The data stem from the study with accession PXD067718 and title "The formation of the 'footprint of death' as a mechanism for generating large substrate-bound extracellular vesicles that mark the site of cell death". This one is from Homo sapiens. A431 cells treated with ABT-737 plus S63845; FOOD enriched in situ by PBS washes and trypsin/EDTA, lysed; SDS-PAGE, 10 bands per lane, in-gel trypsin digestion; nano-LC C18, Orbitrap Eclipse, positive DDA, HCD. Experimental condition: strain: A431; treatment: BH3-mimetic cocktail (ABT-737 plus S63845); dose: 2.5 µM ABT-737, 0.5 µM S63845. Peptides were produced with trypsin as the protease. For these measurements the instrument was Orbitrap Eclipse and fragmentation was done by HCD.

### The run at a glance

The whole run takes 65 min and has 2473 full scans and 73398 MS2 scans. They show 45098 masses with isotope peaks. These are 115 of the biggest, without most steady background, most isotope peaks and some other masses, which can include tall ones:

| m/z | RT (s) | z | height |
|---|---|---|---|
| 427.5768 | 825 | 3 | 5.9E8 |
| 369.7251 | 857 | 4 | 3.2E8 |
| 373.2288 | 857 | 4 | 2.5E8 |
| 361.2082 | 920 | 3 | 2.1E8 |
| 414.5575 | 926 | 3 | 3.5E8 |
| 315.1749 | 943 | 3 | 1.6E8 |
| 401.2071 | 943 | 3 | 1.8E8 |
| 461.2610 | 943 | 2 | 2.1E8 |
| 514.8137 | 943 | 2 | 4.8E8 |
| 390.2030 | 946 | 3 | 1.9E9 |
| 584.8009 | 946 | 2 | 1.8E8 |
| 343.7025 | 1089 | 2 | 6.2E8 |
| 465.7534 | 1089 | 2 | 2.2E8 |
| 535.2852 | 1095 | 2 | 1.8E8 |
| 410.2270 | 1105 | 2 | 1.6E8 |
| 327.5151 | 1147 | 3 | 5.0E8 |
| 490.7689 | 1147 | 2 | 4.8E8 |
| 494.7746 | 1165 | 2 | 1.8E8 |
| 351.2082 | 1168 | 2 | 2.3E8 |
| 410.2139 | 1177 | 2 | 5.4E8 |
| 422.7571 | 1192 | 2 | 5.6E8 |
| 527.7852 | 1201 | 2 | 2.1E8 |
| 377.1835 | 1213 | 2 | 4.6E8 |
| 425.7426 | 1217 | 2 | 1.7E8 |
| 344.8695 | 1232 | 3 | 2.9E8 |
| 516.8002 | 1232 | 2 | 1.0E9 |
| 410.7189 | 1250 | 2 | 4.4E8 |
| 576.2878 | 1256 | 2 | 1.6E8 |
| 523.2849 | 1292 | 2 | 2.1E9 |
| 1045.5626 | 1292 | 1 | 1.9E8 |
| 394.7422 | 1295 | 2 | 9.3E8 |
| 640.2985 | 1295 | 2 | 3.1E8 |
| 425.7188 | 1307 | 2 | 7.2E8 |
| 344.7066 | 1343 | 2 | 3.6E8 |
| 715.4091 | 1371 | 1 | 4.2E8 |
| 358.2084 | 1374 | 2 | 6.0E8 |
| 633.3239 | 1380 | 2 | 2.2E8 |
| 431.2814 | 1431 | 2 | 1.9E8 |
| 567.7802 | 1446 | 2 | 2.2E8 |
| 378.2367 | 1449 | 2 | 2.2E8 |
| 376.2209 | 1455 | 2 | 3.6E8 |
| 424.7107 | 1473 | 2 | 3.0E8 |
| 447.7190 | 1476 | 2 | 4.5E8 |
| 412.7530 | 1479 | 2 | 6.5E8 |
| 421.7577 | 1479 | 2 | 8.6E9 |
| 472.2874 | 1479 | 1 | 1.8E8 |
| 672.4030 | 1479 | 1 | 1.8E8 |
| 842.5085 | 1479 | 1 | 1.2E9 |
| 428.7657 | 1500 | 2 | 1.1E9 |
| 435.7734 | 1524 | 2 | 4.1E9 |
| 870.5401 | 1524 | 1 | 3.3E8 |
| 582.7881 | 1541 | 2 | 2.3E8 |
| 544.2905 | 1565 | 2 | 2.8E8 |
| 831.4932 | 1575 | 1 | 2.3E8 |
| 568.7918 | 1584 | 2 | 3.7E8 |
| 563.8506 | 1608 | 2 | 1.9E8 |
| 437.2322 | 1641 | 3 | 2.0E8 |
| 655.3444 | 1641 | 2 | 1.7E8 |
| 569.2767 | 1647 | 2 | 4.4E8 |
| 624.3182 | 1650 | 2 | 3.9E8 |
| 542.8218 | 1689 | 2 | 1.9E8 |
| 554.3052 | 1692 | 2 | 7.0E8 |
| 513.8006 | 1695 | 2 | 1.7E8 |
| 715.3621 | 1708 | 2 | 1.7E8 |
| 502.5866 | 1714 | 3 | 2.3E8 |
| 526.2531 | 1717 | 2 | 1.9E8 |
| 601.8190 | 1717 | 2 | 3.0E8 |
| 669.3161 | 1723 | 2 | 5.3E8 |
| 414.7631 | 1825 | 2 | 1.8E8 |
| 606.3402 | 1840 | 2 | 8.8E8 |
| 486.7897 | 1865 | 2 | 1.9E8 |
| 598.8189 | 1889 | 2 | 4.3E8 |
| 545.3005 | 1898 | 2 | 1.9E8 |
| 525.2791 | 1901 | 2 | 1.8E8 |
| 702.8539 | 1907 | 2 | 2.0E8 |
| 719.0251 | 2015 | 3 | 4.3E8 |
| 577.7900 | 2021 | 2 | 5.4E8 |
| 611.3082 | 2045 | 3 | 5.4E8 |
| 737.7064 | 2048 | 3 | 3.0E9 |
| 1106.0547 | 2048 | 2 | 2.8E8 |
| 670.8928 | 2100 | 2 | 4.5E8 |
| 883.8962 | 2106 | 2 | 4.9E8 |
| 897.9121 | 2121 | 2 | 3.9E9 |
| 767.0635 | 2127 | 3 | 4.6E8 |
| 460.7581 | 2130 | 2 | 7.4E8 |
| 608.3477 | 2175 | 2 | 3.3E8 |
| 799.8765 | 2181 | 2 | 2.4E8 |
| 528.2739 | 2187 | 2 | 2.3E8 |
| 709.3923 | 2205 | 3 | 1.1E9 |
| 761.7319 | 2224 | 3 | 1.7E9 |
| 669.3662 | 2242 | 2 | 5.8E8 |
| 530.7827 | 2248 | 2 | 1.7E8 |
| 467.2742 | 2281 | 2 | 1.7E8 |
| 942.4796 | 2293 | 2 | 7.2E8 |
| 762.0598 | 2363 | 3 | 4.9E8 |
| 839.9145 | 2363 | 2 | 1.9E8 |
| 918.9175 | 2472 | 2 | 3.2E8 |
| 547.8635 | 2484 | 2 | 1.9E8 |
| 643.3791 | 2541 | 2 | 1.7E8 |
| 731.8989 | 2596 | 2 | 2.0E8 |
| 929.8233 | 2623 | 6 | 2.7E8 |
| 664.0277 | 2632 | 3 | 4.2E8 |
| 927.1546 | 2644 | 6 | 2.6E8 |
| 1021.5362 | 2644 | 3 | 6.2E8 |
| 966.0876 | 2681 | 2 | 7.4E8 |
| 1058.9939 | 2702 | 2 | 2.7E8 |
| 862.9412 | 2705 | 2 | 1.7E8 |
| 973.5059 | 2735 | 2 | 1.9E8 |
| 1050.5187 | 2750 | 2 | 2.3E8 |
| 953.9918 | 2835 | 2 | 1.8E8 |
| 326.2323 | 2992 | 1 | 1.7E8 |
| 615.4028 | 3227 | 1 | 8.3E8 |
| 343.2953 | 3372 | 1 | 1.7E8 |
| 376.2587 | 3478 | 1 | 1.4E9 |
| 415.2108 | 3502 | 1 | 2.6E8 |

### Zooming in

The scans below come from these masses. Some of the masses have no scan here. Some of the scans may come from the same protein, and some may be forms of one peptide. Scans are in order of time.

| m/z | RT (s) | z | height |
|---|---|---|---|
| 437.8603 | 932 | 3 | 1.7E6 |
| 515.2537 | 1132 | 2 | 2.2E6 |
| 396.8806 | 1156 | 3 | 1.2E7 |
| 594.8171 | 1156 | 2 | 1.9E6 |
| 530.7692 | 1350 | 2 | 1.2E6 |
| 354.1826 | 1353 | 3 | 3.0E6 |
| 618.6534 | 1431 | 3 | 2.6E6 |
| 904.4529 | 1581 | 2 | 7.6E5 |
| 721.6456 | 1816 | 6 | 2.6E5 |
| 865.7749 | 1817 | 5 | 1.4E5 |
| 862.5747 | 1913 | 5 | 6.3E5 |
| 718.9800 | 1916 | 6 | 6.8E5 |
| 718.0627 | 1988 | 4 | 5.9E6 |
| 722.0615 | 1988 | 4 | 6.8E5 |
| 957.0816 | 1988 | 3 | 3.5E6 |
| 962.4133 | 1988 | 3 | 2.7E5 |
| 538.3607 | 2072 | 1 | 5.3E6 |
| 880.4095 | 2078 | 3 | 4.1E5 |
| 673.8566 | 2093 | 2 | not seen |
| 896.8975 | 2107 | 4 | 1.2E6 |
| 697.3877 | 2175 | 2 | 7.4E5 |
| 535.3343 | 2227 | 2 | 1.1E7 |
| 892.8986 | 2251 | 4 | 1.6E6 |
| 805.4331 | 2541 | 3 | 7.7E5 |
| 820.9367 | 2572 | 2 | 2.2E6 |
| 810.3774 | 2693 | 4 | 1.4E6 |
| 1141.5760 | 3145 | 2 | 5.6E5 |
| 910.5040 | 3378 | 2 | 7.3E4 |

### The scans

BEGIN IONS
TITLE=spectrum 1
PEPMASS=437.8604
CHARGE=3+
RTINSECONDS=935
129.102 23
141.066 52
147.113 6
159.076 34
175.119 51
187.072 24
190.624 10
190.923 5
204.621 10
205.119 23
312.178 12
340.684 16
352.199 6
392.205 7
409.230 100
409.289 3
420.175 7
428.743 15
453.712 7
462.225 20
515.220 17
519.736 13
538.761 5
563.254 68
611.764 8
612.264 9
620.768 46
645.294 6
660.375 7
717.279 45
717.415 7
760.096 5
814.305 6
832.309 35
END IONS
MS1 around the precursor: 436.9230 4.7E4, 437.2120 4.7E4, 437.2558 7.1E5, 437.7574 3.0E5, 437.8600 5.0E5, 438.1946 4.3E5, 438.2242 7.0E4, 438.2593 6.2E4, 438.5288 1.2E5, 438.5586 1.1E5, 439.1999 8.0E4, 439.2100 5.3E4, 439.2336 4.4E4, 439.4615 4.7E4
Peak identities: 175.119 -> y1 +R, 312.178 -> y2 +H, 409.230 -> y3 +P, 205.119 -> y3^2, 340.684 -> y5^2 +RD, 462.225 -> y7^2 +QD, 519.736 -> y8^2 +D, 563.254 -> y9^2 +S, 620.768 -> y10^2 +D, 187.072 -> b2 +AD, 392.205 -> y3-NH3, 453.712 -> y7-NH3^2, 611.764 -> y10-H2O^2, 159.076 -> a2, 515.220 -> internal-DQDR, 612.264 -> y10-H2O^2 M+1
Peptide matches:
1. ADSDQDRDPHR	confident

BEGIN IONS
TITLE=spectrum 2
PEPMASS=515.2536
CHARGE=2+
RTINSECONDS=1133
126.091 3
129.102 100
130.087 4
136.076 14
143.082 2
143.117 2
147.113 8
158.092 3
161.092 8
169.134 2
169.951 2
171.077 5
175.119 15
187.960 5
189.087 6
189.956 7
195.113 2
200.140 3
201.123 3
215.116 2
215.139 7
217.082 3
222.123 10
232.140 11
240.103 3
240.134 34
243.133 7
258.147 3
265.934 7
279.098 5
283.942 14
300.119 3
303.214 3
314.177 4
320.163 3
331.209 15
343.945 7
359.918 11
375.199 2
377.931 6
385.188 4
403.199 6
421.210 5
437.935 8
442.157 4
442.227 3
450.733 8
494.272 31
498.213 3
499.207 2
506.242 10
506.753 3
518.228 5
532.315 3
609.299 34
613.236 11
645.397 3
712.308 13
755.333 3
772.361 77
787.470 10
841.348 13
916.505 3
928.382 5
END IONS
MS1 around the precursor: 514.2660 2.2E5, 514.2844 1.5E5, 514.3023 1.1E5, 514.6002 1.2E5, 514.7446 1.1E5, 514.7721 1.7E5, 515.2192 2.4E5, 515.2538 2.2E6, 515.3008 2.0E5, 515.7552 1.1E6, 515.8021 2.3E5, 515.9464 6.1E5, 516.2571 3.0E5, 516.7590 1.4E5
Peak identities: 175.119 -> y1 +R, 232.140 -> y2 +G, 331.209 -> y3 +V, 494.272 -> y4 +Y, 609.299 -> y5 +D, 772.361 -> y6 +Y, 450.733 -> y7^2 +K, 258.147 -> b2 +EK, 421.210 -> b3 +Y, 158.092 -> y1-NH3, 215.116 -> y2-NH3, 755.333 -> y6-NH3, 240.134 -> b2-H2O, 403.199 -> b3-H2O, 518.228 -> b4-H2O, 506.242 -> precursor-H2O^2, 279.098 -> internal-YD, 136.076 -> Y immonium
Peptide matches:
1. EKYDYVGR	confident

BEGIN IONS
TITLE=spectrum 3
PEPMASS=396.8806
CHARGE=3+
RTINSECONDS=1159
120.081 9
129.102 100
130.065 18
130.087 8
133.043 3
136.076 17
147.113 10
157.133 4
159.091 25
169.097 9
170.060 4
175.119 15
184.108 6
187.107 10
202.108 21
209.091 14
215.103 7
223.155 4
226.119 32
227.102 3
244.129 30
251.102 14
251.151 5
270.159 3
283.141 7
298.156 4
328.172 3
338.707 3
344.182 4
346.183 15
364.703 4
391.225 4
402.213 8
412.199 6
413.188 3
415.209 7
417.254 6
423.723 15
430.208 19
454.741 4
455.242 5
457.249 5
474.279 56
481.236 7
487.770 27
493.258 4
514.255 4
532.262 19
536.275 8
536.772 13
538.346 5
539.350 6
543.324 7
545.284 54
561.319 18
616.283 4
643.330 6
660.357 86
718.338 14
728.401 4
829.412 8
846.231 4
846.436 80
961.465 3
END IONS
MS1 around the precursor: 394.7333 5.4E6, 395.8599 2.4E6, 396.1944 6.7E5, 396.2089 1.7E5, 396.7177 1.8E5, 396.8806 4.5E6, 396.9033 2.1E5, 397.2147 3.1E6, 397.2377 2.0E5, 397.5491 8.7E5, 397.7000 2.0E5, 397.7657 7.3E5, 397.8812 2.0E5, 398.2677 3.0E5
Peak identities: 147.113 -> y1 +K, 417.254 -> y3 +NR, 474.279 -> y4 +G, 660.357 -> y5 +W, 846.436 -> y6 +W, 423.723 -> y6^2, 487.770 -> y7^2 +K, 545.284 -> y8^2 +D, 215.103 -> b2 +VD, 129.102 -> y1-H2O, 130.087 -> y1-NH3, 457.249 -> y4-NH3, 643.330 -> y5-NH3, 829.412 -> y6-NH3, 415.209 -> y6-NH3^2, 536.275 -> y8-H2O^2, 536.772 -> y8-NH3^2, 187.107 -> a2, 244.129 -> internal-DK, 328.172 -> internal-GNR, 430.208 -> internal-DKW, 514.255 -> internal-WGNR, 616.283 -> internal-DKWW, 159.091 -> W immonium
Peptide matches:
1. VDKWWGNRK	confident

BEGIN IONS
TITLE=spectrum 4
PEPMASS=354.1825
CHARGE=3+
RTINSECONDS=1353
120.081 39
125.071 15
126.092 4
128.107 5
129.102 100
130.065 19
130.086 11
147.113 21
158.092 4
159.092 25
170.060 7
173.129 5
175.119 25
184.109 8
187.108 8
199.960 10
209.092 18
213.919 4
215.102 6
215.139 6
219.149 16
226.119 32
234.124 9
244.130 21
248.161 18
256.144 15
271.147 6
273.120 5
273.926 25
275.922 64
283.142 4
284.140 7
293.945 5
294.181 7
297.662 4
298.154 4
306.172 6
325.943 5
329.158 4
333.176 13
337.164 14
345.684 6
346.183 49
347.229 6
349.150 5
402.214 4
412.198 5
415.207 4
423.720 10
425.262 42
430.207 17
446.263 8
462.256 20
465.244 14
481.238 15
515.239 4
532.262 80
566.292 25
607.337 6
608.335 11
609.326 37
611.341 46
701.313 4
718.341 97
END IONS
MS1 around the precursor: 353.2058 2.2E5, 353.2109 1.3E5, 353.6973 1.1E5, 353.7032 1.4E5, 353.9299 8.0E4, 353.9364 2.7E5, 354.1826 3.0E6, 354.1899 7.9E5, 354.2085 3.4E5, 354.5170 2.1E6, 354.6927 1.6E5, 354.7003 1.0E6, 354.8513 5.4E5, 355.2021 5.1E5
Against scan 3, this peptide measures about 128.09 Da lighter. Recurring here: that scan's b2. Moved by the same mass, divided by the ion's charge: scan 3's y4 to 346.183 (y3 here), y5 to 532.262 (y4 here), y6 to 718.341 (y5 here), y7^2 to 423.720 (y6^2 here), y8^2 to 481.238 (y7^2 here).
Peak identities: 175.119 -> y1 +R, 346.183 -> y3 +GN, 532.262 -> y4 +W, 718.341 -> y5 +W, 423.720 -> y6^2 +K, 481.238 -> y7^2 +D, 215.102 -> b2 +VD, 158.092 -> y1-NH3, 329.158 -> y3-NH3, 515.239 -> y4-NH3, 701.313 -> y5-NH3, 415.207 -> y6-NH3^2, 187.108 -> a2, 430.207 -> internal-DKW, 159.092 -> W immonium
Peptide matches:
1. VDKWWGNR	confident

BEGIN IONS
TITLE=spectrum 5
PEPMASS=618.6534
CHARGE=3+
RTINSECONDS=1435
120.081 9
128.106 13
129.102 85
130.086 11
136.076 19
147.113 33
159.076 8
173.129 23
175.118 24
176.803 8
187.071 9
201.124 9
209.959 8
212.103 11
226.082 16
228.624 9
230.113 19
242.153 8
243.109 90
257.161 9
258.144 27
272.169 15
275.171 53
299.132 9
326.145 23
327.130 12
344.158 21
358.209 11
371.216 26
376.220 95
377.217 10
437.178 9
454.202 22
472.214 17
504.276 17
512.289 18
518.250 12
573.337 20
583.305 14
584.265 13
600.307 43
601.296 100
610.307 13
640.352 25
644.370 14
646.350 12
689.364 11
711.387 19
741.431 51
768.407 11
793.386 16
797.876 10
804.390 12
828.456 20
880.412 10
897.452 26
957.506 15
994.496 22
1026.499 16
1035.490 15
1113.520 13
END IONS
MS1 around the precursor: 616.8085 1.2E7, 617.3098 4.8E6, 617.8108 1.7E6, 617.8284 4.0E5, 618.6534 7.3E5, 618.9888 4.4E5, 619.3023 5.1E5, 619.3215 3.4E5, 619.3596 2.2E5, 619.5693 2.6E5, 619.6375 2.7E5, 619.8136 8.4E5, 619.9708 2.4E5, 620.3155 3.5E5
Peak identities: 175.118 -> y1 +R, 272.169 -> y2 +P, 573.337 -> y5 +TSL, 644.370 -> y6 +A, 741.431 -> y7 +P, 371.216 -> y7^2, 828.456 -> y8 +S, 957.506 -> y9 +E, 512.289 -> b6, 640.352 -> b8 +AG, 711.387 -> b9 +A, 768.407 -> b10 +G, 897.452 -> b11 +E, 1026.499 -> b12 +E, 1113.520 -> b13 +S, 880.412 -> b11-NH3
Peptide matches:
1. RGLGAGAGAGEESPATSLPR	confident

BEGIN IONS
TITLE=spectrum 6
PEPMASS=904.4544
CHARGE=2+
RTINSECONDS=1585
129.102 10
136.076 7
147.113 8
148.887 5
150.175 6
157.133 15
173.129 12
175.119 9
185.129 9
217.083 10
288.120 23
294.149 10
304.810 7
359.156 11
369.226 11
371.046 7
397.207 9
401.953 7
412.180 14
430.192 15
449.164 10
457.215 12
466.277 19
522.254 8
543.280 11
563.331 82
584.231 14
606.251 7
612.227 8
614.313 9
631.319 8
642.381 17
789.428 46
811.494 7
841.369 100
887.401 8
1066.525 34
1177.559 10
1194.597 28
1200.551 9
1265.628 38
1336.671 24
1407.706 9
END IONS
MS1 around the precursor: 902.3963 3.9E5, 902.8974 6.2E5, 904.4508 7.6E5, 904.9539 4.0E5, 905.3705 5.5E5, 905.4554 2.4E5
Peak identities: 175.119 -> y1 +R, 369.226 -> y3 +PP, 466.277 -> y4 +P, 563.331 -> y5 +P, 789.428 -> y7 +PE, 1066.525 -> y9 +YN, 1194.597 -> y10 +Q, 1265.628 -> y11 +A, 1336.671 -> y12 +A, 1407.706 -> y13 +A, 185.129 -> b2 +AI, 543.280 -> b6, 614.313 -> b7 +A, 1177.559 -> y10-NH3, 157.133 -> a2, 217.083 -> internal-SE, 288.120 -> internal-SEA, 359.156 -> internal-SEAA, 136.076 -> Y immonium
Peptide matches:
1. AISEAAAQYNPEPPPPR	confident

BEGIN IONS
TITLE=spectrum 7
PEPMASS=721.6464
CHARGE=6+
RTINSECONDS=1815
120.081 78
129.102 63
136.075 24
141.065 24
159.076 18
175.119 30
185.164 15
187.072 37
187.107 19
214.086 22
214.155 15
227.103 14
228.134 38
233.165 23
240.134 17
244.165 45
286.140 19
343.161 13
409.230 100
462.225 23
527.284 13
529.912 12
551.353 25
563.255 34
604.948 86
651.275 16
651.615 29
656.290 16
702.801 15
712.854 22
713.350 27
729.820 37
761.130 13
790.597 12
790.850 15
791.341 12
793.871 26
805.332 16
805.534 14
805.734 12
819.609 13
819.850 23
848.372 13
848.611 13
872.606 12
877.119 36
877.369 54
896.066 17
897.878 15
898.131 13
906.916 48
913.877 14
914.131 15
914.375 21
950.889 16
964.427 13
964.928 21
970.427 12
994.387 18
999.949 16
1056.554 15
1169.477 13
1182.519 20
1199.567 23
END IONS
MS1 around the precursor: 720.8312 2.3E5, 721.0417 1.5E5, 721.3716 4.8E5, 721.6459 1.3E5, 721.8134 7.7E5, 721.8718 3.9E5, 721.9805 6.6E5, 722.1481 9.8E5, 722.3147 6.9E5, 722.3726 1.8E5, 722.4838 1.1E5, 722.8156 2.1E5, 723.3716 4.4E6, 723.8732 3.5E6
Compared with scan 1, this peptide measures about 3013.28 Da heavier. The peaks in common include that scan's b2, y1, y3, y7^2 and y9^2.
Peak identities: 175.119 -> y1 +R, 409.230 -> y3 +PH, 462.225 -> y7^2, 563.255 -> y9^2 +SD, 656.290 -> y11^2 +AD, 729.820 -> y12^2 +F, 793.871 -> y13^2 +K, 906.916 -> y15^2 +PE, 604.948 -> y15^3, 964.427 -> y16^2 +D, 999.949 -> y17^2 +A, 970.427 -> y25^3, 187.072 -> b2 +AD, 286.140 -> b3 +V, 527.284 -> b5 +QL, 159.076 -> a2, 227.103 -> internal-PE, 228.134 -> internal-VQ, 343.161 -> internal-DVQ, 120.081 -> F immonium, 136.075 -> Y immonium, 964.928 -> y16^2 M+1
Peptide matches:
1. ADVQLFM(ox)DDDSYSHHSGLEYADPEKFADSDQDRDPHR	fairly confident

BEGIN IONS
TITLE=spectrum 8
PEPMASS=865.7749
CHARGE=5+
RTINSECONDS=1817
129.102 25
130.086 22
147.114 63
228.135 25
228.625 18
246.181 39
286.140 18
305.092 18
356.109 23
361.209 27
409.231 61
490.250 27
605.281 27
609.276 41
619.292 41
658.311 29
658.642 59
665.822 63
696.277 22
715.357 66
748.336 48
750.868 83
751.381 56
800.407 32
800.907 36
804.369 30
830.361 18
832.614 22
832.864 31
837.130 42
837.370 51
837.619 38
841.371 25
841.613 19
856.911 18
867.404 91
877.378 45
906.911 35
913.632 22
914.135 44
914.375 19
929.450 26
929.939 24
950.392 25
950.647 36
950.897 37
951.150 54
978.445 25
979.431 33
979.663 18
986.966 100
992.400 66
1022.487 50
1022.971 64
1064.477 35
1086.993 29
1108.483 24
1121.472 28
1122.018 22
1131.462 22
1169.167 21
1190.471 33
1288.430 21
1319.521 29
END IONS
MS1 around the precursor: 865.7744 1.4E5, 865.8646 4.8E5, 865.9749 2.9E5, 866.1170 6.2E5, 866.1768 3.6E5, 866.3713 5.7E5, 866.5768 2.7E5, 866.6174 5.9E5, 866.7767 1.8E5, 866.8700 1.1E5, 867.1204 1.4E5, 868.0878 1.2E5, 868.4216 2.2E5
The same neutral mass as scan 7, at another charge and at about the same time. Shared peaks include that scan's b3, y3 and y15^2.
Peak identities: 409.231 -> y3 +PHR, 906.911 -> y15^2, 286.140 -> b3 +ADV, 1108.483 -> y9-NH3, 804.369 -> b7-NH3
Peptide matches:
1. ADVQLFM(ox)DDDSYSHHSGLEYADPEKFADSDQDRDPHR	tentative

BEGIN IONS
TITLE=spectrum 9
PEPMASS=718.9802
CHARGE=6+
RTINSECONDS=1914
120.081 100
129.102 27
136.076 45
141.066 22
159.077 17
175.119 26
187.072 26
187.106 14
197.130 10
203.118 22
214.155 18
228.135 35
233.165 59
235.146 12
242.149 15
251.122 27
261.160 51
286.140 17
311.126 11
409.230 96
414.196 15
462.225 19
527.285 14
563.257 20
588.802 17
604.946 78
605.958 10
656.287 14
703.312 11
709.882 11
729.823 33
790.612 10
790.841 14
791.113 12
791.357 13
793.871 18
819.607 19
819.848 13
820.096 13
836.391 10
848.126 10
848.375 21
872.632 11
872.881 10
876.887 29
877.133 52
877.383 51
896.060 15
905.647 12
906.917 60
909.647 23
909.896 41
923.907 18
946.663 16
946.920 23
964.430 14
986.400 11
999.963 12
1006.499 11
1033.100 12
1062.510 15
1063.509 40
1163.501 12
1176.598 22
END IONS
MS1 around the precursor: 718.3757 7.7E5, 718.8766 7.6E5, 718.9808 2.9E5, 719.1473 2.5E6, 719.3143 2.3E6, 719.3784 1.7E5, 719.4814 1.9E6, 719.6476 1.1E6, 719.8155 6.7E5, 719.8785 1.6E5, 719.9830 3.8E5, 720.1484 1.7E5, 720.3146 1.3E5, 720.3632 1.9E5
Compared with scan 7, the neutral mass is about 16.00 Da lighter. Shared peaks include that scan's y7^2, y9^2, y11^2, y12^2, y13^2, y15^2, y15^3 and y16^2.
Peak identities: 175.119 -> y1 +R, 409.230 -> y3 +PH, 462.225 -> y7^2, 563.257 -> y9^2 +SD, 656.287 -> y11^2 +AD, 729.823 -> y12^2 +F, 793.871 -> y13^2 +K, 906.917 -> y15^2 +PE, 604.946 -> y15^3, 964.430 -> y16^2 +D, 187.072 -> b2 +AD, 286.140 -> b3 +V, 414.196 -> b4 +Q, 527.285 -> b5 +L, 159.077 -> a2, 214.155 -> internal-QL-CO, 228.135 -> internal-VQ, 233.165 -> internal-LF-CO, 242.149 -> internal-QL, 261.160 -> internal-LF, 120.081 -> F immonium, 136.076 -> Y immonium
Peptide matches:
1. ADVQLFMDDDSYSHHSGLEYADPEKFADSDQDRDPHR	fairly confident

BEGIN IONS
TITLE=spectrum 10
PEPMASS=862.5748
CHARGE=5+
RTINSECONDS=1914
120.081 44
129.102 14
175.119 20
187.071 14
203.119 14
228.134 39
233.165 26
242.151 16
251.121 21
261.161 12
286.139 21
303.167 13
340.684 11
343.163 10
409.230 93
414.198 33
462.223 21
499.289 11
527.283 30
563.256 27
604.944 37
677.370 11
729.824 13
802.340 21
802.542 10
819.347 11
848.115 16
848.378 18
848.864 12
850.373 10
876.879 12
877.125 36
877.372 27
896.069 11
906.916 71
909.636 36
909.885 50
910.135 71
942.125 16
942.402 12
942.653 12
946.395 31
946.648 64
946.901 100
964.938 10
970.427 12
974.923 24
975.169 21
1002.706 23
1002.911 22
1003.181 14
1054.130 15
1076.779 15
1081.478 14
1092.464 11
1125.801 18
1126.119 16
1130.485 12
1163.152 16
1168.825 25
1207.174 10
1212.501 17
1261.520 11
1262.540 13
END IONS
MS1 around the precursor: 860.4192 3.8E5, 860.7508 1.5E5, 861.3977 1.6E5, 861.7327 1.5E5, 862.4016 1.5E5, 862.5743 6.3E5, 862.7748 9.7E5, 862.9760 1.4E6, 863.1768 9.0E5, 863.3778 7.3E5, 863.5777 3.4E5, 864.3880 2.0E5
Same neutral mass as scan 9, at another charge and at about the same time. Shared peaks include that scan's b5, y1, y3, y7^2, y9^2, y12^2, y15^2 and y15^3.
Peak identities: 175.119 -> y1 +R, 409.230 -> y3 +PH, 340.684 -> y5^2 +RD, 462.223 -> y7^2 +QD, 563.256 -> y9^2 +SD, 729.824 -> y12^2 +FAD, 906.916 -> y15^2 +PEK, 604.944 -> y15^3, 1081.478 -> y18^2 +YAD, 970.427 -> y25^3, 1130.485 -> y29^3, 1168.825 -> y30^3 +D, 1212.501 -> y31^3 +M, 1261.520 -> y32^3 +F, 187.071 -> b2 +AD, 286.139 -> b3 +V, 414.198 -> b4 +Q, 527.283 -> b5 +L, 1262.540 -> b33^3, 499.289 -> a5, 343.163 -> internal-DVQ, 120.081 -> F immonium
Peptide matches:
1. ADVQLFMDDDSYSHHSGLEYADPEKFADSDQDRDPHR	fairly confident

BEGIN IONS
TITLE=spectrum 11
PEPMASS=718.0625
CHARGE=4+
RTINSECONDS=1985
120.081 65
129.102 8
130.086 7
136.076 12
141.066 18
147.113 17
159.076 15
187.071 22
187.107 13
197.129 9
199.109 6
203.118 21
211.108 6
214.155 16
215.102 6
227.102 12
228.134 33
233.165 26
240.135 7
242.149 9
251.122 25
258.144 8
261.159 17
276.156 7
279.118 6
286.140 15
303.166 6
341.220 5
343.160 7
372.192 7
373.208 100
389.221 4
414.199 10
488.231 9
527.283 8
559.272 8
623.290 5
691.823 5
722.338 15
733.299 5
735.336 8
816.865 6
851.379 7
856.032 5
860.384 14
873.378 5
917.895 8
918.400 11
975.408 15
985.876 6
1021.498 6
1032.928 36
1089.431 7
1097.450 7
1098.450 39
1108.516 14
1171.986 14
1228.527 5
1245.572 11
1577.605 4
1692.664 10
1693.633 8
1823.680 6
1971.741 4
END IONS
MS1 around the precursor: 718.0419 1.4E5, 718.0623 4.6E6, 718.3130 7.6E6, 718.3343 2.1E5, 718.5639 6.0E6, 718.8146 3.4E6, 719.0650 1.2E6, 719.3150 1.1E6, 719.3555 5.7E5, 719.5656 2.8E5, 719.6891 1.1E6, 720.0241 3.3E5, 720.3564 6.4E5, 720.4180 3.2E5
Relative to scan 9, the neutral mass is about 1439.62 Da lighter. Shared peaks include scan 9's b2, b3, b4 and b5. Moved by the same mass, divided by the ion's charge: scan 9's y15^2 to 187.107 (y3^2 here).
Peak identities: 147.113 -> y1 +K, 276.156 -> y2 +E, 373.208 -> y3 +P, 187.107 -> y3^2, 488.231 -> y4 +D, 559.272 -> y5 +A, 722.338 -> y6 +Y, 851.379 -> y7 +E, 1021.498 -> y9 +GL, 1108.516 -> y10 +S, 1245.572 -> y11 +H, 623.290 -> y11^2, 691.823 -> y12^2 +H, 735.336 -> y13^2 +S, 816.865 -> y14^2 +Y, 860.384 -> y15^2 +S, 917.895 -> y16^2 +D, 975.408 -> y17^2 +D, 1032.928 -> y18^2 +D, 1098.450 -> y19^2 +M, 1171.986 -> y20^2 +F, 1228.527 -> y21^2 +L, 187.071 -> b2 +AD, 286.140 -> b3 +V, 414.199 -> b4 +Q, 527.283 -> b5 +L, 129.102 -> y1-H2O, 130.086 -> y1-NH3, 1089.431 -> y19-H2O^2, 159.076 -> a2, 258.144 -> a3, 199.109 -> internal-PE-CO, 214.155 -> internal-QL-CO, 215.102 -> internal-DV, 227.102 -> internal-PE, 228.134 -> internal-VQ, 233.165 -> internal-LF-CO, 242.149 -> internal-QL, 251.122 -> internal-FM-CO, 261.159 -> internal-LF, 279.118 -> internal-FM, 341.220 -> internal-VQL, 343.160 -> internal-DVQ, 389.221 -> internal-QLF, 120.081 -> F immonium, 136.076 -> Y immonium, 918.400 -> y16^2 M+1
Peptide matches:
1. ADVQLFMDDDSYSHHSGLEYADPEK	confident

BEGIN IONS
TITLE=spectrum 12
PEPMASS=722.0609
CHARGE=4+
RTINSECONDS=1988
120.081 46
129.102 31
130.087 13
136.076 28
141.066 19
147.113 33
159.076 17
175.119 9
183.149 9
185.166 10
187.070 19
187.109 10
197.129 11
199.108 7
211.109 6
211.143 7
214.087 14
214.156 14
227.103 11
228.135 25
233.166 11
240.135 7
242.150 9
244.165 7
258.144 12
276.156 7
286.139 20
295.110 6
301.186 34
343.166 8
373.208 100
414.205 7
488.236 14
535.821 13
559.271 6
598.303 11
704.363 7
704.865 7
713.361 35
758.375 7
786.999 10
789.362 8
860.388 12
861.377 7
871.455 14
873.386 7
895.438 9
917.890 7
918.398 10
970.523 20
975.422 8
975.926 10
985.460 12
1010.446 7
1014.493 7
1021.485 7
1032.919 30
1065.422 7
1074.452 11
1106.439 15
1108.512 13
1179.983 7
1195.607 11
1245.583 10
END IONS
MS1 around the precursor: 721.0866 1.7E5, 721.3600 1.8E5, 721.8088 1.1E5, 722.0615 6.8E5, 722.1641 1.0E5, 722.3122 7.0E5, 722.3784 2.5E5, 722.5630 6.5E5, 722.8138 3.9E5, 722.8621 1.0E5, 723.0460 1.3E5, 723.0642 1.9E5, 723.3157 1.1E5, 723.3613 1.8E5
Compared with scan 11, this peptide measures about 15.99 Da heavier. Recurring here: that scan's y5, y9, y10, y11, y15^2, y16^2, y17^2 and y18^2. Moved by the same mass, divided by the ion's charge: scan 11's y19^2 to 1106.439, y20^2 to 1179.983.
Peak identities: 147.113 -> y1 +K, 276.156 -> y2 +E, 373.208 -> y3 +P, 187.109 -> y3^2, 488.236 -> y4 +D, 559.271 -> y5 +A, 1021.485 -> y9, 1108.512 -> y10 +S, 1245.583 -> y11 +H, 860.388 -> y15^2, 917.890 -> y16^2 +D, 975.422 -> y17^2 +D, 1032.919 -> y18^2 +D, 1106.439 -> y19^2 +M(ox), 1179.983 -> y20^2 +F, 786.999 -> y20^3, 187.070 -> b2 +AD, 286.139 -> b3 +V, 414.205 -> b4 +Q, 129.102 -> y1-H2O, 130.087 -> y1-NH3, 918.398 -> b8-H2O, 159.076 -> a2, 258.144 -> a3, 199.108 -> internal-PE-CO, 214.156 -> internal-QL-CO, 227.103 -> internal-PE, 228.135 -> internal-VQ, 242.150 -> internal-QL, 295.110 -> internal-FM(ox), 120.081 -> F immonium, 136.076 -> Y immonium, 975.926 -> y17^2 M+1
Peptide matches:
1. ADVQLFM(ox)DDDSYSHHSGLEYADPEK	confident

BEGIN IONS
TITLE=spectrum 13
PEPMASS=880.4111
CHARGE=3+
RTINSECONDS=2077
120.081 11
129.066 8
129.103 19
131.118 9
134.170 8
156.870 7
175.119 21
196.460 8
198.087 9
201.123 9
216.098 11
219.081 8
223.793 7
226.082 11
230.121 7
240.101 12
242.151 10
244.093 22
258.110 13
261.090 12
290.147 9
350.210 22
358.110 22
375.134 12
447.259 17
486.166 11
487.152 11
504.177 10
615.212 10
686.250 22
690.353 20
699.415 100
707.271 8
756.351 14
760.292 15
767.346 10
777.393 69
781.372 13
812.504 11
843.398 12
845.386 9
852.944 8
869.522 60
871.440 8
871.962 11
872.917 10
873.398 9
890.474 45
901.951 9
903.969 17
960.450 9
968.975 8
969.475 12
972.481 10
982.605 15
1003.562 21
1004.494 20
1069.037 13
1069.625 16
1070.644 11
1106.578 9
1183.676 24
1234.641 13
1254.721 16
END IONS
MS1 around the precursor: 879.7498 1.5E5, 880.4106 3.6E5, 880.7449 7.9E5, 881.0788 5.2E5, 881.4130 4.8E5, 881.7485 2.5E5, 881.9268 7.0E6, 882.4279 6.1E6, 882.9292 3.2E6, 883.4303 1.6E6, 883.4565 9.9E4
Peak identities: 175.119 -> y1 +R, 290.147 -> y2 +D, 699.415 -> y6, 350.210 -> y6^2, 812.504 -> y7 +L, 869.522 -> y8 +G, 982.605 -> y9 +L, 1069.625 -> y10 +S, 1183.676 -> y11 +N, 1254.721 -> y12 +A, 852.944 -> y16^2, 968.975 -> y18^2 +MT, 1004.494 -> y19^2 +A, 244.093 -> b2 +QD, 375.134 -> b3 +M, 504.177 -> b4 +E, 226.082 -> b2-H2O, 358.110 -> b3-NH3, 486.166 -> b4-H2O, 487.152 -> b4-NH3, 615.212 -> b5-NH3, 686.250 -> b6-NH3, 216.098 -> a2, 201.123 -> internal-SL, 219.081 -> internal-M(ox)A, 258.110 -> internal-EQ, 261.090 -> internal-ME, 969.475 -> y18^2 M+1
Peptide matches:
1. QDMEQAMTSSEM(ox)ANSLGLPALKDR	leaning
2. QDMEQAM(ox)TSSEMANSLGLPALKDR	doubtful
Positional isomers that this scan does not fully resolve.

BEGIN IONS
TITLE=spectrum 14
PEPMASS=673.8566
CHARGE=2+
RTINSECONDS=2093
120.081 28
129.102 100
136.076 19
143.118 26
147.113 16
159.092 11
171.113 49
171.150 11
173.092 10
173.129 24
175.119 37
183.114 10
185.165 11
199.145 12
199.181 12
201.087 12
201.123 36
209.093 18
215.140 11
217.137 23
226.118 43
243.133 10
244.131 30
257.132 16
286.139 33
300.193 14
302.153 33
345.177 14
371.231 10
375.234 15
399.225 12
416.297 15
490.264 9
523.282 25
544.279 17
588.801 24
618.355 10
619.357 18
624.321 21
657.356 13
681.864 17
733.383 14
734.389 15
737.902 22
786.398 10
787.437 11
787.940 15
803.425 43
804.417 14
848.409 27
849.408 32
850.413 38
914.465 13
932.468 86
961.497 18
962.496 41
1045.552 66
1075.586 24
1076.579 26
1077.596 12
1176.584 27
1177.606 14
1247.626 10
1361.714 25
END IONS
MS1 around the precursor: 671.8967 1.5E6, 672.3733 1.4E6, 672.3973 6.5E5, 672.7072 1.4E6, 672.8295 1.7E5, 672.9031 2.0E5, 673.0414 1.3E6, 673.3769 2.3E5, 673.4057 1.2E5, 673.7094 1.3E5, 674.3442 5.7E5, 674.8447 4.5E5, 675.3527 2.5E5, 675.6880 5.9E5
Peak identities: 147.113 -> y1 +K, 416.297 -> y3 +LR, 803.425 -> y6 +EEE, 932.468 -> y7 +E, 1045.552 -> y8 +L, 523.282 -> y8^2, 1176.584 -> y9 +M, 588.801 -> y9^2, 1247.626 -> y10 +A, 624.321 -> y10^2, 171.113 -> b2 +VA, 302.153 -> b3 +M, 544.279 -> b5 +LE, 129.102 -> y1-H2O, 657.356 -> y5-NH3, 786.398 -> y6-NH3, 914.465 -> y7-H2O, 143.118 -> a2
Peptide matches:
1. VAMLEEEELRK	fairly confident

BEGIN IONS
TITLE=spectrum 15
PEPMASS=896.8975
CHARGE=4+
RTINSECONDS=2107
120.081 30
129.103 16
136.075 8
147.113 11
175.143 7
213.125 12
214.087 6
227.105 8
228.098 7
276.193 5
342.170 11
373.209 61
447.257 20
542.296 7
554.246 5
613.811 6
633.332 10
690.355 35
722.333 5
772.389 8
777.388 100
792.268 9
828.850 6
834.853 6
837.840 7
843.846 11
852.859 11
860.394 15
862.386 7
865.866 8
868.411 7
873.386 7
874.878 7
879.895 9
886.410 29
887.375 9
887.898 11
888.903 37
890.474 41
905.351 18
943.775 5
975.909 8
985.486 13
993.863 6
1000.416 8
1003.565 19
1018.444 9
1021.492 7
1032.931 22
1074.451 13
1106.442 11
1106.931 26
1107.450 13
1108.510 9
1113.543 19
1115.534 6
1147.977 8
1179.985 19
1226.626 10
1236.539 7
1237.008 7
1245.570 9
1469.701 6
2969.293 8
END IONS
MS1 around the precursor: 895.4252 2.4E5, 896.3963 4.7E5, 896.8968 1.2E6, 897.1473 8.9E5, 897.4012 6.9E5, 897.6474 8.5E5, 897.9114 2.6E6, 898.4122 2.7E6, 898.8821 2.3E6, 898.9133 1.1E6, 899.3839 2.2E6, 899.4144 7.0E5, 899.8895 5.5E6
Against scan 12, the neutral mass is about 699.35 Da heavier. Recurring here: scan 12's y3, y9, y10, y11, y15^2, y18^2, y19^2 and y20^2. Shifted by that mass: scan 12's b2 to 886.410 (b8 here), b3 to 985.486 (b9 here), b4 to 1113.543 (b10 here).
Peak identities: 147.113 -> y1 +K, 373.209 -> y3 +PE, 722.333 -> y6 +YAD, 1021.492 -> y9 +GLE, 1108.510 -> y10 +S, 1245.570 -> y11 +H, 860.394 -> y15^2, 1032.931 -> y18^2 +DDD, 1106.442 -> y19^2 +M(ox), 1179.985 -> y20^2 +F, 1236.539 -> y21^2 +L, 213.125 -> b2 +(ac)-GL, 342.170 -> b3 +E, 886.410 -> b8, 985.486 -> b9 +V, 1113.543 -> b10 +Q, 1226.626 -> b11 +L, 613.811 -> b11^2, 129.103 -> y1-H2O, 1074.451 -> y19-CH4SO^2, 1147.977 -> y20-CH4SO^2, 554.246 -> b5-H2O, 868.411 -> b8-H2O, 120.081 -> F immonium, 136.075 -> Y immonium
Peptide matches:
1. (ac)-GLETEKADVQLFM(ox)DDDSYSHHSGLEYADPEK	confident

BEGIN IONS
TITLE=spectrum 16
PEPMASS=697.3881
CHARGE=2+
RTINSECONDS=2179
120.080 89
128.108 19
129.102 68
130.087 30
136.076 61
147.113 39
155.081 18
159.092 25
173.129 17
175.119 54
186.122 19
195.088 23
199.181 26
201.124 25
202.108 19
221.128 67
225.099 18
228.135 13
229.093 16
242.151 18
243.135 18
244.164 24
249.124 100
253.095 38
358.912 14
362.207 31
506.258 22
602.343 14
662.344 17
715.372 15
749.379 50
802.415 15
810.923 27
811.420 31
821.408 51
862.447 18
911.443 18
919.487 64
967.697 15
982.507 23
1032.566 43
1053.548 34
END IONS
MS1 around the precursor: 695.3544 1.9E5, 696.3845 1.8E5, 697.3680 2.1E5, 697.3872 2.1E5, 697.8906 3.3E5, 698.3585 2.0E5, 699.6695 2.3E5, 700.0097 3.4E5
Peak identities: 147.113 -> y1 +K, 506.258 -> y5, 662.344 -> y7 +GV, 749.379 -> y8 +S, 919.487 -> y10 +GI, 1032.566 -> y11 +I, 249.124 -> b2 +TF, 362.207 -> b3 +I, 129.102 -> y1-H2O, 130.087 -> y1-NH3, 186.122 -> y2-H2O, 221.128 -> a2, 173.129 -> internal-IS-CO, 201.124 -> internal-IS, 120.080 -> F immonium
Peptide matches:
1. TFIIGISGVTNSGK	confident

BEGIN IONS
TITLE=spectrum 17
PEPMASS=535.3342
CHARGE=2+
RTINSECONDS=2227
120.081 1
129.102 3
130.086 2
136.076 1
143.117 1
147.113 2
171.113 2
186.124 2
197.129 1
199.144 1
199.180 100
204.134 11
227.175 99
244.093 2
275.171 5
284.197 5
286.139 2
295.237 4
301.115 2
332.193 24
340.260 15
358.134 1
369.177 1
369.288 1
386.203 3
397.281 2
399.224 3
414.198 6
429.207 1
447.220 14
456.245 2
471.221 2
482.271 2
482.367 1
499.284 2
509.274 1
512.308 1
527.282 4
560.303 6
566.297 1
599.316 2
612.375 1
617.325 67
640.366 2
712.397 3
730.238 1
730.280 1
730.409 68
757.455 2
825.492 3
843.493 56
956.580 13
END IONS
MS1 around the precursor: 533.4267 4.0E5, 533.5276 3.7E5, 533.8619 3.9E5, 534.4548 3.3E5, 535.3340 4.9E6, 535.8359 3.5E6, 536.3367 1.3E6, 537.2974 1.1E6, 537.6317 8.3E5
Peak identities: 147.113 -> y1 +K, 204.134 -> y2 +G, 275.171 -> y3 +A, 332.193 -> y4 +G, 447.220 -> y5 +D, 560.303 -> y6 +L, 617.325 -> y7 +G, 730.409 -> y8 +L, 843.493 -> y9 +I, 956.580 -> y10 +L, 227.175 -> b2 +IL, 340.260 -> b3 +I, 129.102 -> y1-H2O, 130.086 -> y1-NH3, 186.124 -> y2-H2O, 429.207 -> y5-H2O, 599.316 -> y7-H2O, 712.397 -> y8-H2O, 199.180 -> a2, 143.117 -> internal-LG-CO, 171.113 -> internal-LG, 244.093 -> internal-DGA, 284.197 -> internal-ILG, 286.139 -> internal-GLD, 301.115 -> internal-DGAG, 397.281 -> internal-LILG, 399.224 -> internal-LGLD
Peptide matches:
1. ILILGLDGAGK	confident

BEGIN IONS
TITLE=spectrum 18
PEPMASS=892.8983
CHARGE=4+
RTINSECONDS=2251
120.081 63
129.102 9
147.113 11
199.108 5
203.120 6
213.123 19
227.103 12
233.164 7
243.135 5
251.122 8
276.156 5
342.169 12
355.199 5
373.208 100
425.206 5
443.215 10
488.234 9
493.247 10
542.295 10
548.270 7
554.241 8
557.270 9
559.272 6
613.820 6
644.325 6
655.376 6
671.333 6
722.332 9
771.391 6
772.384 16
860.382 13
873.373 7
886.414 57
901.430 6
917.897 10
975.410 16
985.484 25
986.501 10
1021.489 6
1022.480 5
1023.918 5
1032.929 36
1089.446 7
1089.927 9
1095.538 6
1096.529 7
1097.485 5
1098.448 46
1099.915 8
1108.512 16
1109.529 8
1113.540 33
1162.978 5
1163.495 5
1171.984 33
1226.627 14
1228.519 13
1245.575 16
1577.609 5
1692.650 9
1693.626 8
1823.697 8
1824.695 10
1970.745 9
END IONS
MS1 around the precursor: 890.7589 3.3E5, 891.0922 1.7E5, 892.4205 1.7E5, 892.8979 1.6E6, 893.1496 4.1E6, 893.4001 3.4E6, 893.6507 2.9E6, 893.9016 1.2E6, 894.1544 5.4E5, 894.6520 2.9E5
Relative to scan 15, this peptide measures about 16.00 Da lighter. Shared peaks include scan 15's y1, y3, y6, y9, y10, y11, y15^2 and y18^2. Shifted by that mass, divided by the ion's charge: that scan's y19^2 to 1098.448, y20^2 to 1171.984, y21^2 to 1228.519.
Peak identities: 147.113 -> y1 +K, 276.156 -> y2 +E, 373.208 -> y3 +P, 488.234 -> y4 +D, 559.272 -> y5 +A, 722.332 -> y6 +Y, 1021.489 -> y9 +GLE, 1108.512 -> y10 +S, 1245.575 -> y11 +H, 860.382 -> y15^2, 917.897 -> y16^2 +D, 975.410 -> y17^2 +D, 1032.929 -> y18^2 +D, 1098.448 -> y19^2 +M, 1171.984 -> y20^2 +F, 1228.519 -> y21^2 +L, 213.123 -> b2 +(ac)-GL, 342.169 -> b3 +E, 443.215 -> b4 +T, 771.391 -> b7 +EKA, 886.414 -> b8 +D, 985.484 -> b9 +V, 493.247 -> b9^2, 1113.540 -> b10 +Q, 557.270 -> b10^2, 1226.627 -> b11 +L, 613.820 -> b11^2, 129.102 -> y1-H2O, 355.199 -> y3-H2O, 1023.918 -> y18-H2O^2, 1089.446 -> y19-H2O^2, 1089.927 -> y19-NH3^2, 1162.978 -> y20-H2O^2, 425.206 -> b4-H2O, 554.241 -> b5-H2O, 1095.538 -> b10-H2O, 1096.529 -> b10-NH3, 548.270 -> b10-H2O^2, 199.108 -> internal-PE-CO, 227.103 -> internal-PE, 243.135 -> internal-LE, 120.081 -> F immonium
Peptide matches:
1. (ac)-GLETEKADVQLFMDDDSYSHHSGLEYADPEK	confident

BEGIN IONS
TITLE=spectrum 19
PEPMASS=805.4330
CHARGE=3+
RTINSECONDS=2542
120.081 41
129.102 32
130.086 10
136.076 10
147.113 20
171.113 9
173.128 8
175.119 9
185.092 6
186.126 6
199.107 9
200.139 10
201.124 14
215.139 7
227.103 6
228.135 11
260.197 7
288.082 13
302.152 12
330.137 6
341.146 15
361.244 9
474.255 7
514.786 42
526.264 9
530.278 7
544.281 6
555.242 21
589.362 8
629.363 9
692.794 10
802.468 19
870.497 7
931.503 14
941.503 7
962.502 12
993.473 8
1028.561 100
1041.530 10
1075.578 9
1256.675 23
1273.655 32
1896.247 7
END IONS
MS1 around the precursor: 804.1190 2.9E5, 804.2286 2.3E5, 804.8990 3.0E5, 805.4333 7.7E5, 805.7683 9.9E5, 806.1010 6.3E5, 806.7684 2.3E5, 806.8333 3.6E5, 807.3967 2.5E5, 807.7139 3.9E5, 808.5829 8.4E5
Peak identities: 147.113 -> y1 +K, 260.197 -> y2 +L, 361.244 -> y3 +T, 589.362 -> y5 +DI, 802.468 -> y7 +NV, 931.503 -> y8 +E, 1028.561 -> y9 +P, 514.786 -> y9^2, 1256.675 -> y11 +DI, 302.152 -> b2 +(ac)-MK, 629.363 -> b5 +TIL, 530.278 -> b9^2, 1273.655 -> b11 +VD, 129.102 -> y1-H2O, 130.086 -> y1-NH3, 941.503 -> y17-NH3^2, 1041.530 -> b9-H2O, 173.128 -> internal-LS-CO, 199.107 -> internal-PE-CO, 201.124 -> internal-LS, 215.139 -> internal-TI, 227.103 -> internal-PE, 341.146 -> internal-PEN, 555.242 -> internal-PENVD
Peptide matches:
1. (ac)-MKTILSNQTVDIPENVDITLK	confident

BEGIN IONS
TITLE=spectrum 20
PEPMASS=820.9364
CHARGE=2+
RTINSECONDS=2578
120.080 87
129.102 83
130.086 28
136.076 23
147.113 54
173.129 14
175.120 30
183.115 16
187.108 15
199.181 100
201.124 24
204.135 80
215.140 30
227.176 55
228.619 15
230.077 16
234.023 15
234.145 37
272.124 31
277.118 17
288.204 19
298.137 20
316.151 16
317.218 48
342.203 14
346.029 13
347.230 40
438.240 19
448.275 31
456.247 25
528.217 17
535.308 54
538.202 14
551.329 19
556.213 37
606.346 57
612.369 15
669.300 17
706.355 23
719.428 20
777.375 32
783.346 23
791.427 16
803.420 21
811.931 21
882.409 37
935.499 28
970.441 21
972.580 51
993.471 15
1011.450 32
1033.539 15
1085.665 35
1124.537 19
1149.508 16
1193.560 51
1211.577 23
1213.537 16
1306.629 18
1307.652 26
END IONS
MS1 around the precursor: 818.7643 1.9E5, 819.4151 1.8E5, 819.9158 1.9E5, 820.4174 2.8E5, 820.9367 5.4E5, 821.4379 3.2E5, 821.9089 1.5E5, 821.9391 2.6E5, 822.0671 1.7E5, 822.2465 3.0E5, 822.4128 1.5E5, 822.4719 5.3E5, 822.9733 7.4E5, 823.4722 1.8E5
Peak identities: 147.113 -> y1 +K, 204.135 -> y2 +G, 317.218 -> y3 +L, 972.580 -> y9, 1085.665 -> y10 +I, 556.213 -> b4, 669.300 -> b5 +I, 783.346 -> b6 +N, 882.409 -> b7 +V, 1011.450 -> b8 +E, 1124.537 -> b9 +L, 1211.577 -> b10 +S, 129.102 -> y1-H2O, 130.086 -> y1-NH3, 187.108 -> y2-NH3, 538.202 -> b4-H2O, 1193.560 -> b10-H2O, 1306.629 -> b11-H2O, 1307.652 -> b11-NH3, 277.118 -> a2, 528.217 -> a4, 811.931 -> precursor-H2O^2, 173.129 -> internal-LS-CO, 183.115 -> internal-LS-H2O, 199.181 -> internal-LL-CO, 201.124 -> internal-LS, 227.176 -> internal-LL, 342.203 -> internal-VEL, 456.247 -> internal-INVE, 120.080 -> F immonium
Peptide matches:
1. (ac)-DFNHINVELSLLGK	doubtful

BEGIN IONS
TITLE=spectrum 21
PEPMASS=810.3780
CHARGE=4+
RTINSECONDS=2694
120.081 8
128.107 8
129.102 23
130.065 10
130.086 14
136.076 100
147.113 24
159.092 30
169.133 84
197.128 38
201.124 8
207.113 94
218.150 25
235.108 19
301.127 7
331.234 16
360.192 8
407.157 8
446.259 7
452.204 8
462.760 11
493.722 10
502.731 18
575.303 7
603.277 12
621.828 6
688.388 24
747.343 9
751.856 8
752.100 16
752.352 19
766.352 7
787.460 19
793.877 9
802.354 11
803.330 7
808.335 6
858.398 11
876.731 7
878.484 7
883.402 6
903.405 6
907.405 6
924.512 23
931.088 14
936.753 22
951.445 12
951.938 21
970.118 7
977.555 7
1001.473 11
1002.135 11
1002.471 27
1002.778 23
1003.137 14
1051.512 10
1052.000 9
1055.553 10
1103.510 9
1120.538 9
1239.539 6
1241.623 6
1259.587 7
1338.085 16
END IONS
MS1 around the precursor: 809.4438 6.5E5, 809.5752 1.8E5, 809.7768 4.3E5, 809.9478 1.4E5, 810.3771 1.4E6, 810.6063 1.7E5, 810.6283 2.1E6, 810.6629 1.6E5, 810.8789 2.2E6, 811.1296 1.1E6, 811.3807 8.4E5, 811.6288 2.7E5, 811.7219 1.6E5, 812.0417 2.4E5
Peak identities: 147.113 -> y1 +K, 218.150 -> y2 +A, 331.234 -> y3 +I, 446.259 -> y4 +D, 575.303 -> y5 +E, 688.388 -> y6 +L, 787.460 -> y7 +V, 924.512 -> y8 +H, 462.760 -> y8^2, 1055.553 -> y9 +M, 1241.623 -> y10 +W, 793.877 -> y13^2 +SEE, 858.398 -> y14^2 +E, 951.445 -> y15^2 +W, 1051.512 -> y17^2 +TV, 936.753 -> y22^3, 1002.135 -> y24^3 +PV, 235.108 -> b2 +AY, 129.102 -> y1-H2O, 130.086 -> y1-NH3, 201.124 -> y2-NH3, 207.113 -> a2, 169.133 -> internal-PV-CO, 197.128 -> internal-PV, 301.127 -> internal-YH, 360.192 -> internal-YPV, 407.157 -> internal-YQD, 603.277 -> internal-PVYQD, 136.076 -> Y immonium, 159.092 -> W immonium, 951.938 -> y15^2 M+1, 1002.471 -> y24^3 M+1
Peptide matches:
1. AYPVYQDYHTVWESEEWMHVLEDIAK	confident

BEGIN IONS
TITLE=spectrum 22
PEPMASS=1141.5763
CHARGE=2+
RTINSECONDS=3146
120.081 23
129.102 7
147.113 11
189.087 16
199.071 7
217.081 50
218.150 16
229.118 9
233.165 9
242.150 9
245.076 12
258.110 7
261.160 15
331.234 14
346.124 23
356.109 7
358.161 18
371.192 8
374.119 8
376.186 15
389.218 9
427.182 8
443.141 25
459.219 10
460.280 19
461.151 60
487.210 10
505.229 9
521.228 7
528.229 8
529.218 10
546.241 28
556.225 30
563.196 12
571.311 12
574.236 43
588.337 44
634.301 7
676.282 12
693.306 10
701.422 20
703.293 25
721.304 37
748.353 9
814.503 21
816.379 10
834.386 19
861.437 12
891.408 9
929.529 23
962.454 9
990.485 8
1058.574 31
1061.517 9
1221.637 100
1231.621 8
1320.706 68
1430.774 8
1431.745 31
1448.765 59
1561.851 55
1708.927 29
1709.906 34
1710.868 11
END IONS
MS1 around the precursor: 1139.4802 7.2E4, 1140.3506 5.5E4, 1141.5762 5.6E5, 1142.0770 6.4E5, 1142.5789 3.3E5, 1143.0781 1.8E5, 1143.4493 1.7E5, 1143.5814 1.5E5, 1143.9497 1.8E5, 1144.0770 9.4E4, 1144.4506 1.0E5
Peak identities: 147.113 -> y1 +K, 218.150 -> y2 +A, 331.234 -> y3 +L, 460.280 -> y4 +E, 588.337 -> y5 +Q, 701.422 -> y6 +I, 814.503 -> y7 +L, 929.529 -> y8 +D, 1058.574 -> y9 +E, 1221.637 -> y10 +Y, 1320.706 -> y11 +V, 1448.765 -> y12 +Q, 1561.851 -> y13 +L, 1708.927 -> y14 +F, 217.081 -> b2 +SE, 346.124 -> b3 +E, 461.151 -> b4 +D, 574.236 -> b5 +L, 721.304 -> b6 +F, 834.386 -> b7 +L, 962.454 -> b8 +Q, 1061.517 -> b9 +V, 129.102 -> y1-H2O, 571.311 -> y5-NH3, 1431.745 -> y12-NH3, 199.071 -> b2-H2O, 443.141 -> b4-H2O, 556.225 -> b5-H2O, 703.293 -> b6-H2O, 816.379 -> b7-H2O, 189.087 -> a2, 546.241 -> a5, 693.306 -> a6, 229.118 -> internal-DL, 233.165 -> internal-LF-CO, 242.150 -> internal-LQ, 245.076 -> internal-ED, 258.110 -> internal-QE, 261.160 -> internal-LF, 356.109 -> internal-EED-H2O, 358.161 -> internal-EDL, 371.192 -> internal-IQE, 374.119 -> internal-EED, 376.186 -> internal-DLF, 389.218 -> internal-FLQ, 505.229 -> internal-EDLF, 521.228 -> internal-YEDL, 120.081 -> F immonium
Peptide matches:
1. SEEDLFLQVYEDLIQELAK	confident

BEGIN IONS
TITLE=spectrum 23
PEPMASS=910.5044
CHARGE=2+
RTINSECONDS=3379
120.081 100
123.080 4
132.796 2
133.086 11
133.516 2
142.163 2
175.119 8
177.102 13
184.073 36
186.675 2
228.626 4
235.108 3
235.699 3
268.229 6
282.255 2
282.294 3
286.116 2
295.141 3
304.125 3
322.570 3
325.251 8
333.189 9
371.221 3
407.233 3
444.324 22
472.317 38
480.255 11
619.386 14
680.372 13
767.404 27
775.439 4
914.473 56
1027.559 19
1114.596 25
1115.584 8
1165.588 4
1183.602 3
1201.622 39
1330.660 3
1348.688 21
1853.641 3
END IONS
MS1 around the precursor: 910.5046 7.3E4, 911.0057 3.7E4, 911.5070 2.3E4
Peak identities: 175.119 -> y1 +R, 333.189 -> y3 +GT, 480.255 -> y4 +F, 680.372 -> y6 +SL, 767.404 -> y7 +S, 914.473 -> y8 +F, 1027.559 -> y9 +I, 1114.596 -> y10 +S, 1201.622 -> y11 +S, 1348.688 -> y12 +F, 268.229 -> b1 +(myr)-G, 325.251 -> b2 +G, 472.317 -> b3 +F, 619.386 -> b4 +F, 1183.602 -> y11-H2O, 775.439 -> b6-H2O, 444.324 -> a3, 235.108 -> internal-FS, 120.081 -> F immonium
Peptide matches:
1. (myr)-GGFFSSIFSSLFGTR	fairly confident

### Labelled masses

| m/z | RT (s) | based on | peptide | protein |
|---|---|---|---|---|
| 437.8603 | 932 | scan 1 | ADSDQDRDPHR | CAV2 |
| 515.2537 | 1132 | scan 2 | EKYDYVGR | PGRMC2 |
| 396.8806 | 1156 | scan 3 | VDKWWGNRK | RPL9 |
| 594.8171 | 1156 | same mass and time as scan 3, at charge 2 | VDKWWGNRK | RPL9 |
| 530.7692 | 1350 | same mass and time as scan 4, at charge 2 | VDKWWGNR | RPL9 |
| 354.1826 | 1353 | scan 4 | VDKWWGNR | RPL9 |
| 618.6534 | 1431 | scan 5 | RGLGAGAGAGEESPATSLPR | PGRMC2 |
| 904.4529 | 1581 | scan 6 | AISEAAAQYNPEPPPPR | CAPNS1 |
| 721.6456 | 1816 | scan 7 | ADVQLFM(ox)DDDSYSHHSGLEYADPEKFADSDQDRDPHR | CAV2 |
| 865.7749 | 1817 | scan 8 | ADVQLFM(ox)DDDSYSHHSGLEYADPEKFADSDQDRDPHR (uncertain) | CAV2, if the peptide is right |
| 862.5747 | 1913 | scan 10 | ADVQLFMDDDSYSHHSGLEYADPEKFADSDQDRDPHR | CAV2 |
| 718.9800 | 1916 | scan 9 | ADVQLFMDDDSYSHHSGLEYADPEKFADSDQDRDPHR | CAV2 |
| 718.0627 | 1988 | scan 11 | ADVQLFMDDDSYSHHSGLEYADPEK | CAV2 |
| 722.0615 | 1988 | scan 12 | ADVQLFM(ox)DDDSYSHHSGLEYADPEK | CAV2 |
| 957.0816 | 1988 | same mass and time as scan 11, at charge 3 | ADVQLFMDDDSYSHHSGLEYADPEK | CAV2 |
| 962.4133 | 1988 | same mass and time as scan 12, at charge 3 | ADVQLFM(ox)DDDSYSHHSGLEYADPEK | CAV2 |
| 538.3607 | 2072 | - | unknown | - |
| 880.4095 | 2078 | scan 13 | QDMEQAMTSSEM(ox)ANSLGLPALKDR (site uncertain) | ARL1 |
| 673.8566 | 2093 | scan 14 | VAMLEEEELRK | ARL1 |
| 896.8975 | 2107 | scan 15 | (ac)-GLETEKADVQLFM(ox)DDDSYSHHSGLEYADPEK | CAV2 |
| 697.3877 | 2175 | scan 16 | TFIIGISGVTNSGK | NMRK1 |
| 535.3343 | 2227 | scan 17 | ILILGLDGAGK | ARL1 |
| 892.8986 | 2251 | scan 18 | (ac)-GLETEKADVQLFMDDDSYSHHSGLEYADPEK | CAV2 |
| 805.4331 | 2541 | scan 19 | (ac)-MKTILSNQTVDIPENVDITLK | RPL9 |
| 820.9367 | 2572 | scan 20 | (ac)-DFNHINVELSLLGK (only a guess) | RPL9, if the peptide is right |
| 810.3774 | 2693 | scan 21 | AYPVYQDYHTVWESEEWMHVLEDIAK | COMMD8 |
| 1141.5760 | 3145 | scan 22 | SEEDLFLQVYEDLIQELAK | NMRK1 |
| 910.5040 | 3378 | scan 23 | (myr)-GGFFSSIFSSLFGTR | ARL1 |

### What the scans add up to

- Scans 1, 7, 9, 10, 11, 12, 15 and 18: 4 peptides of Caveolin-2 (CAV2, P51636). These scans cover residues 2-44 of its 162 residues. Scan 8 may belong here too.
- Scans 2 and 5: 2 peptides of Membrane-associated progesterone receptor component 2 (PGRMC2, O15173). These scans cover residues 78-97 and 192-199 of its 223 residues.
- Scans 3, 4 and 19: 3 peptides of Large ribosomal subunit protein uL6 (RPL9, P32969). These scans cover residues 1-21 and 57-65 of its 192 residues. Scan 20 may belong here too.
- Scans 13, 14, 17 and 23: 4 peptides of ADP-ribosylation factor-like protein 1 (ARL1, P40616). These scans cover residues 2-16, 20-30, 108-118 and 128-151 of its 181 residues.
- Scans 16 and 22: 2 peptides of Nicotinamide riboside kinase 1 (NMRK1, Q9NWW6). These scans cover residues 3-16 and 173-191 of its 199 residues.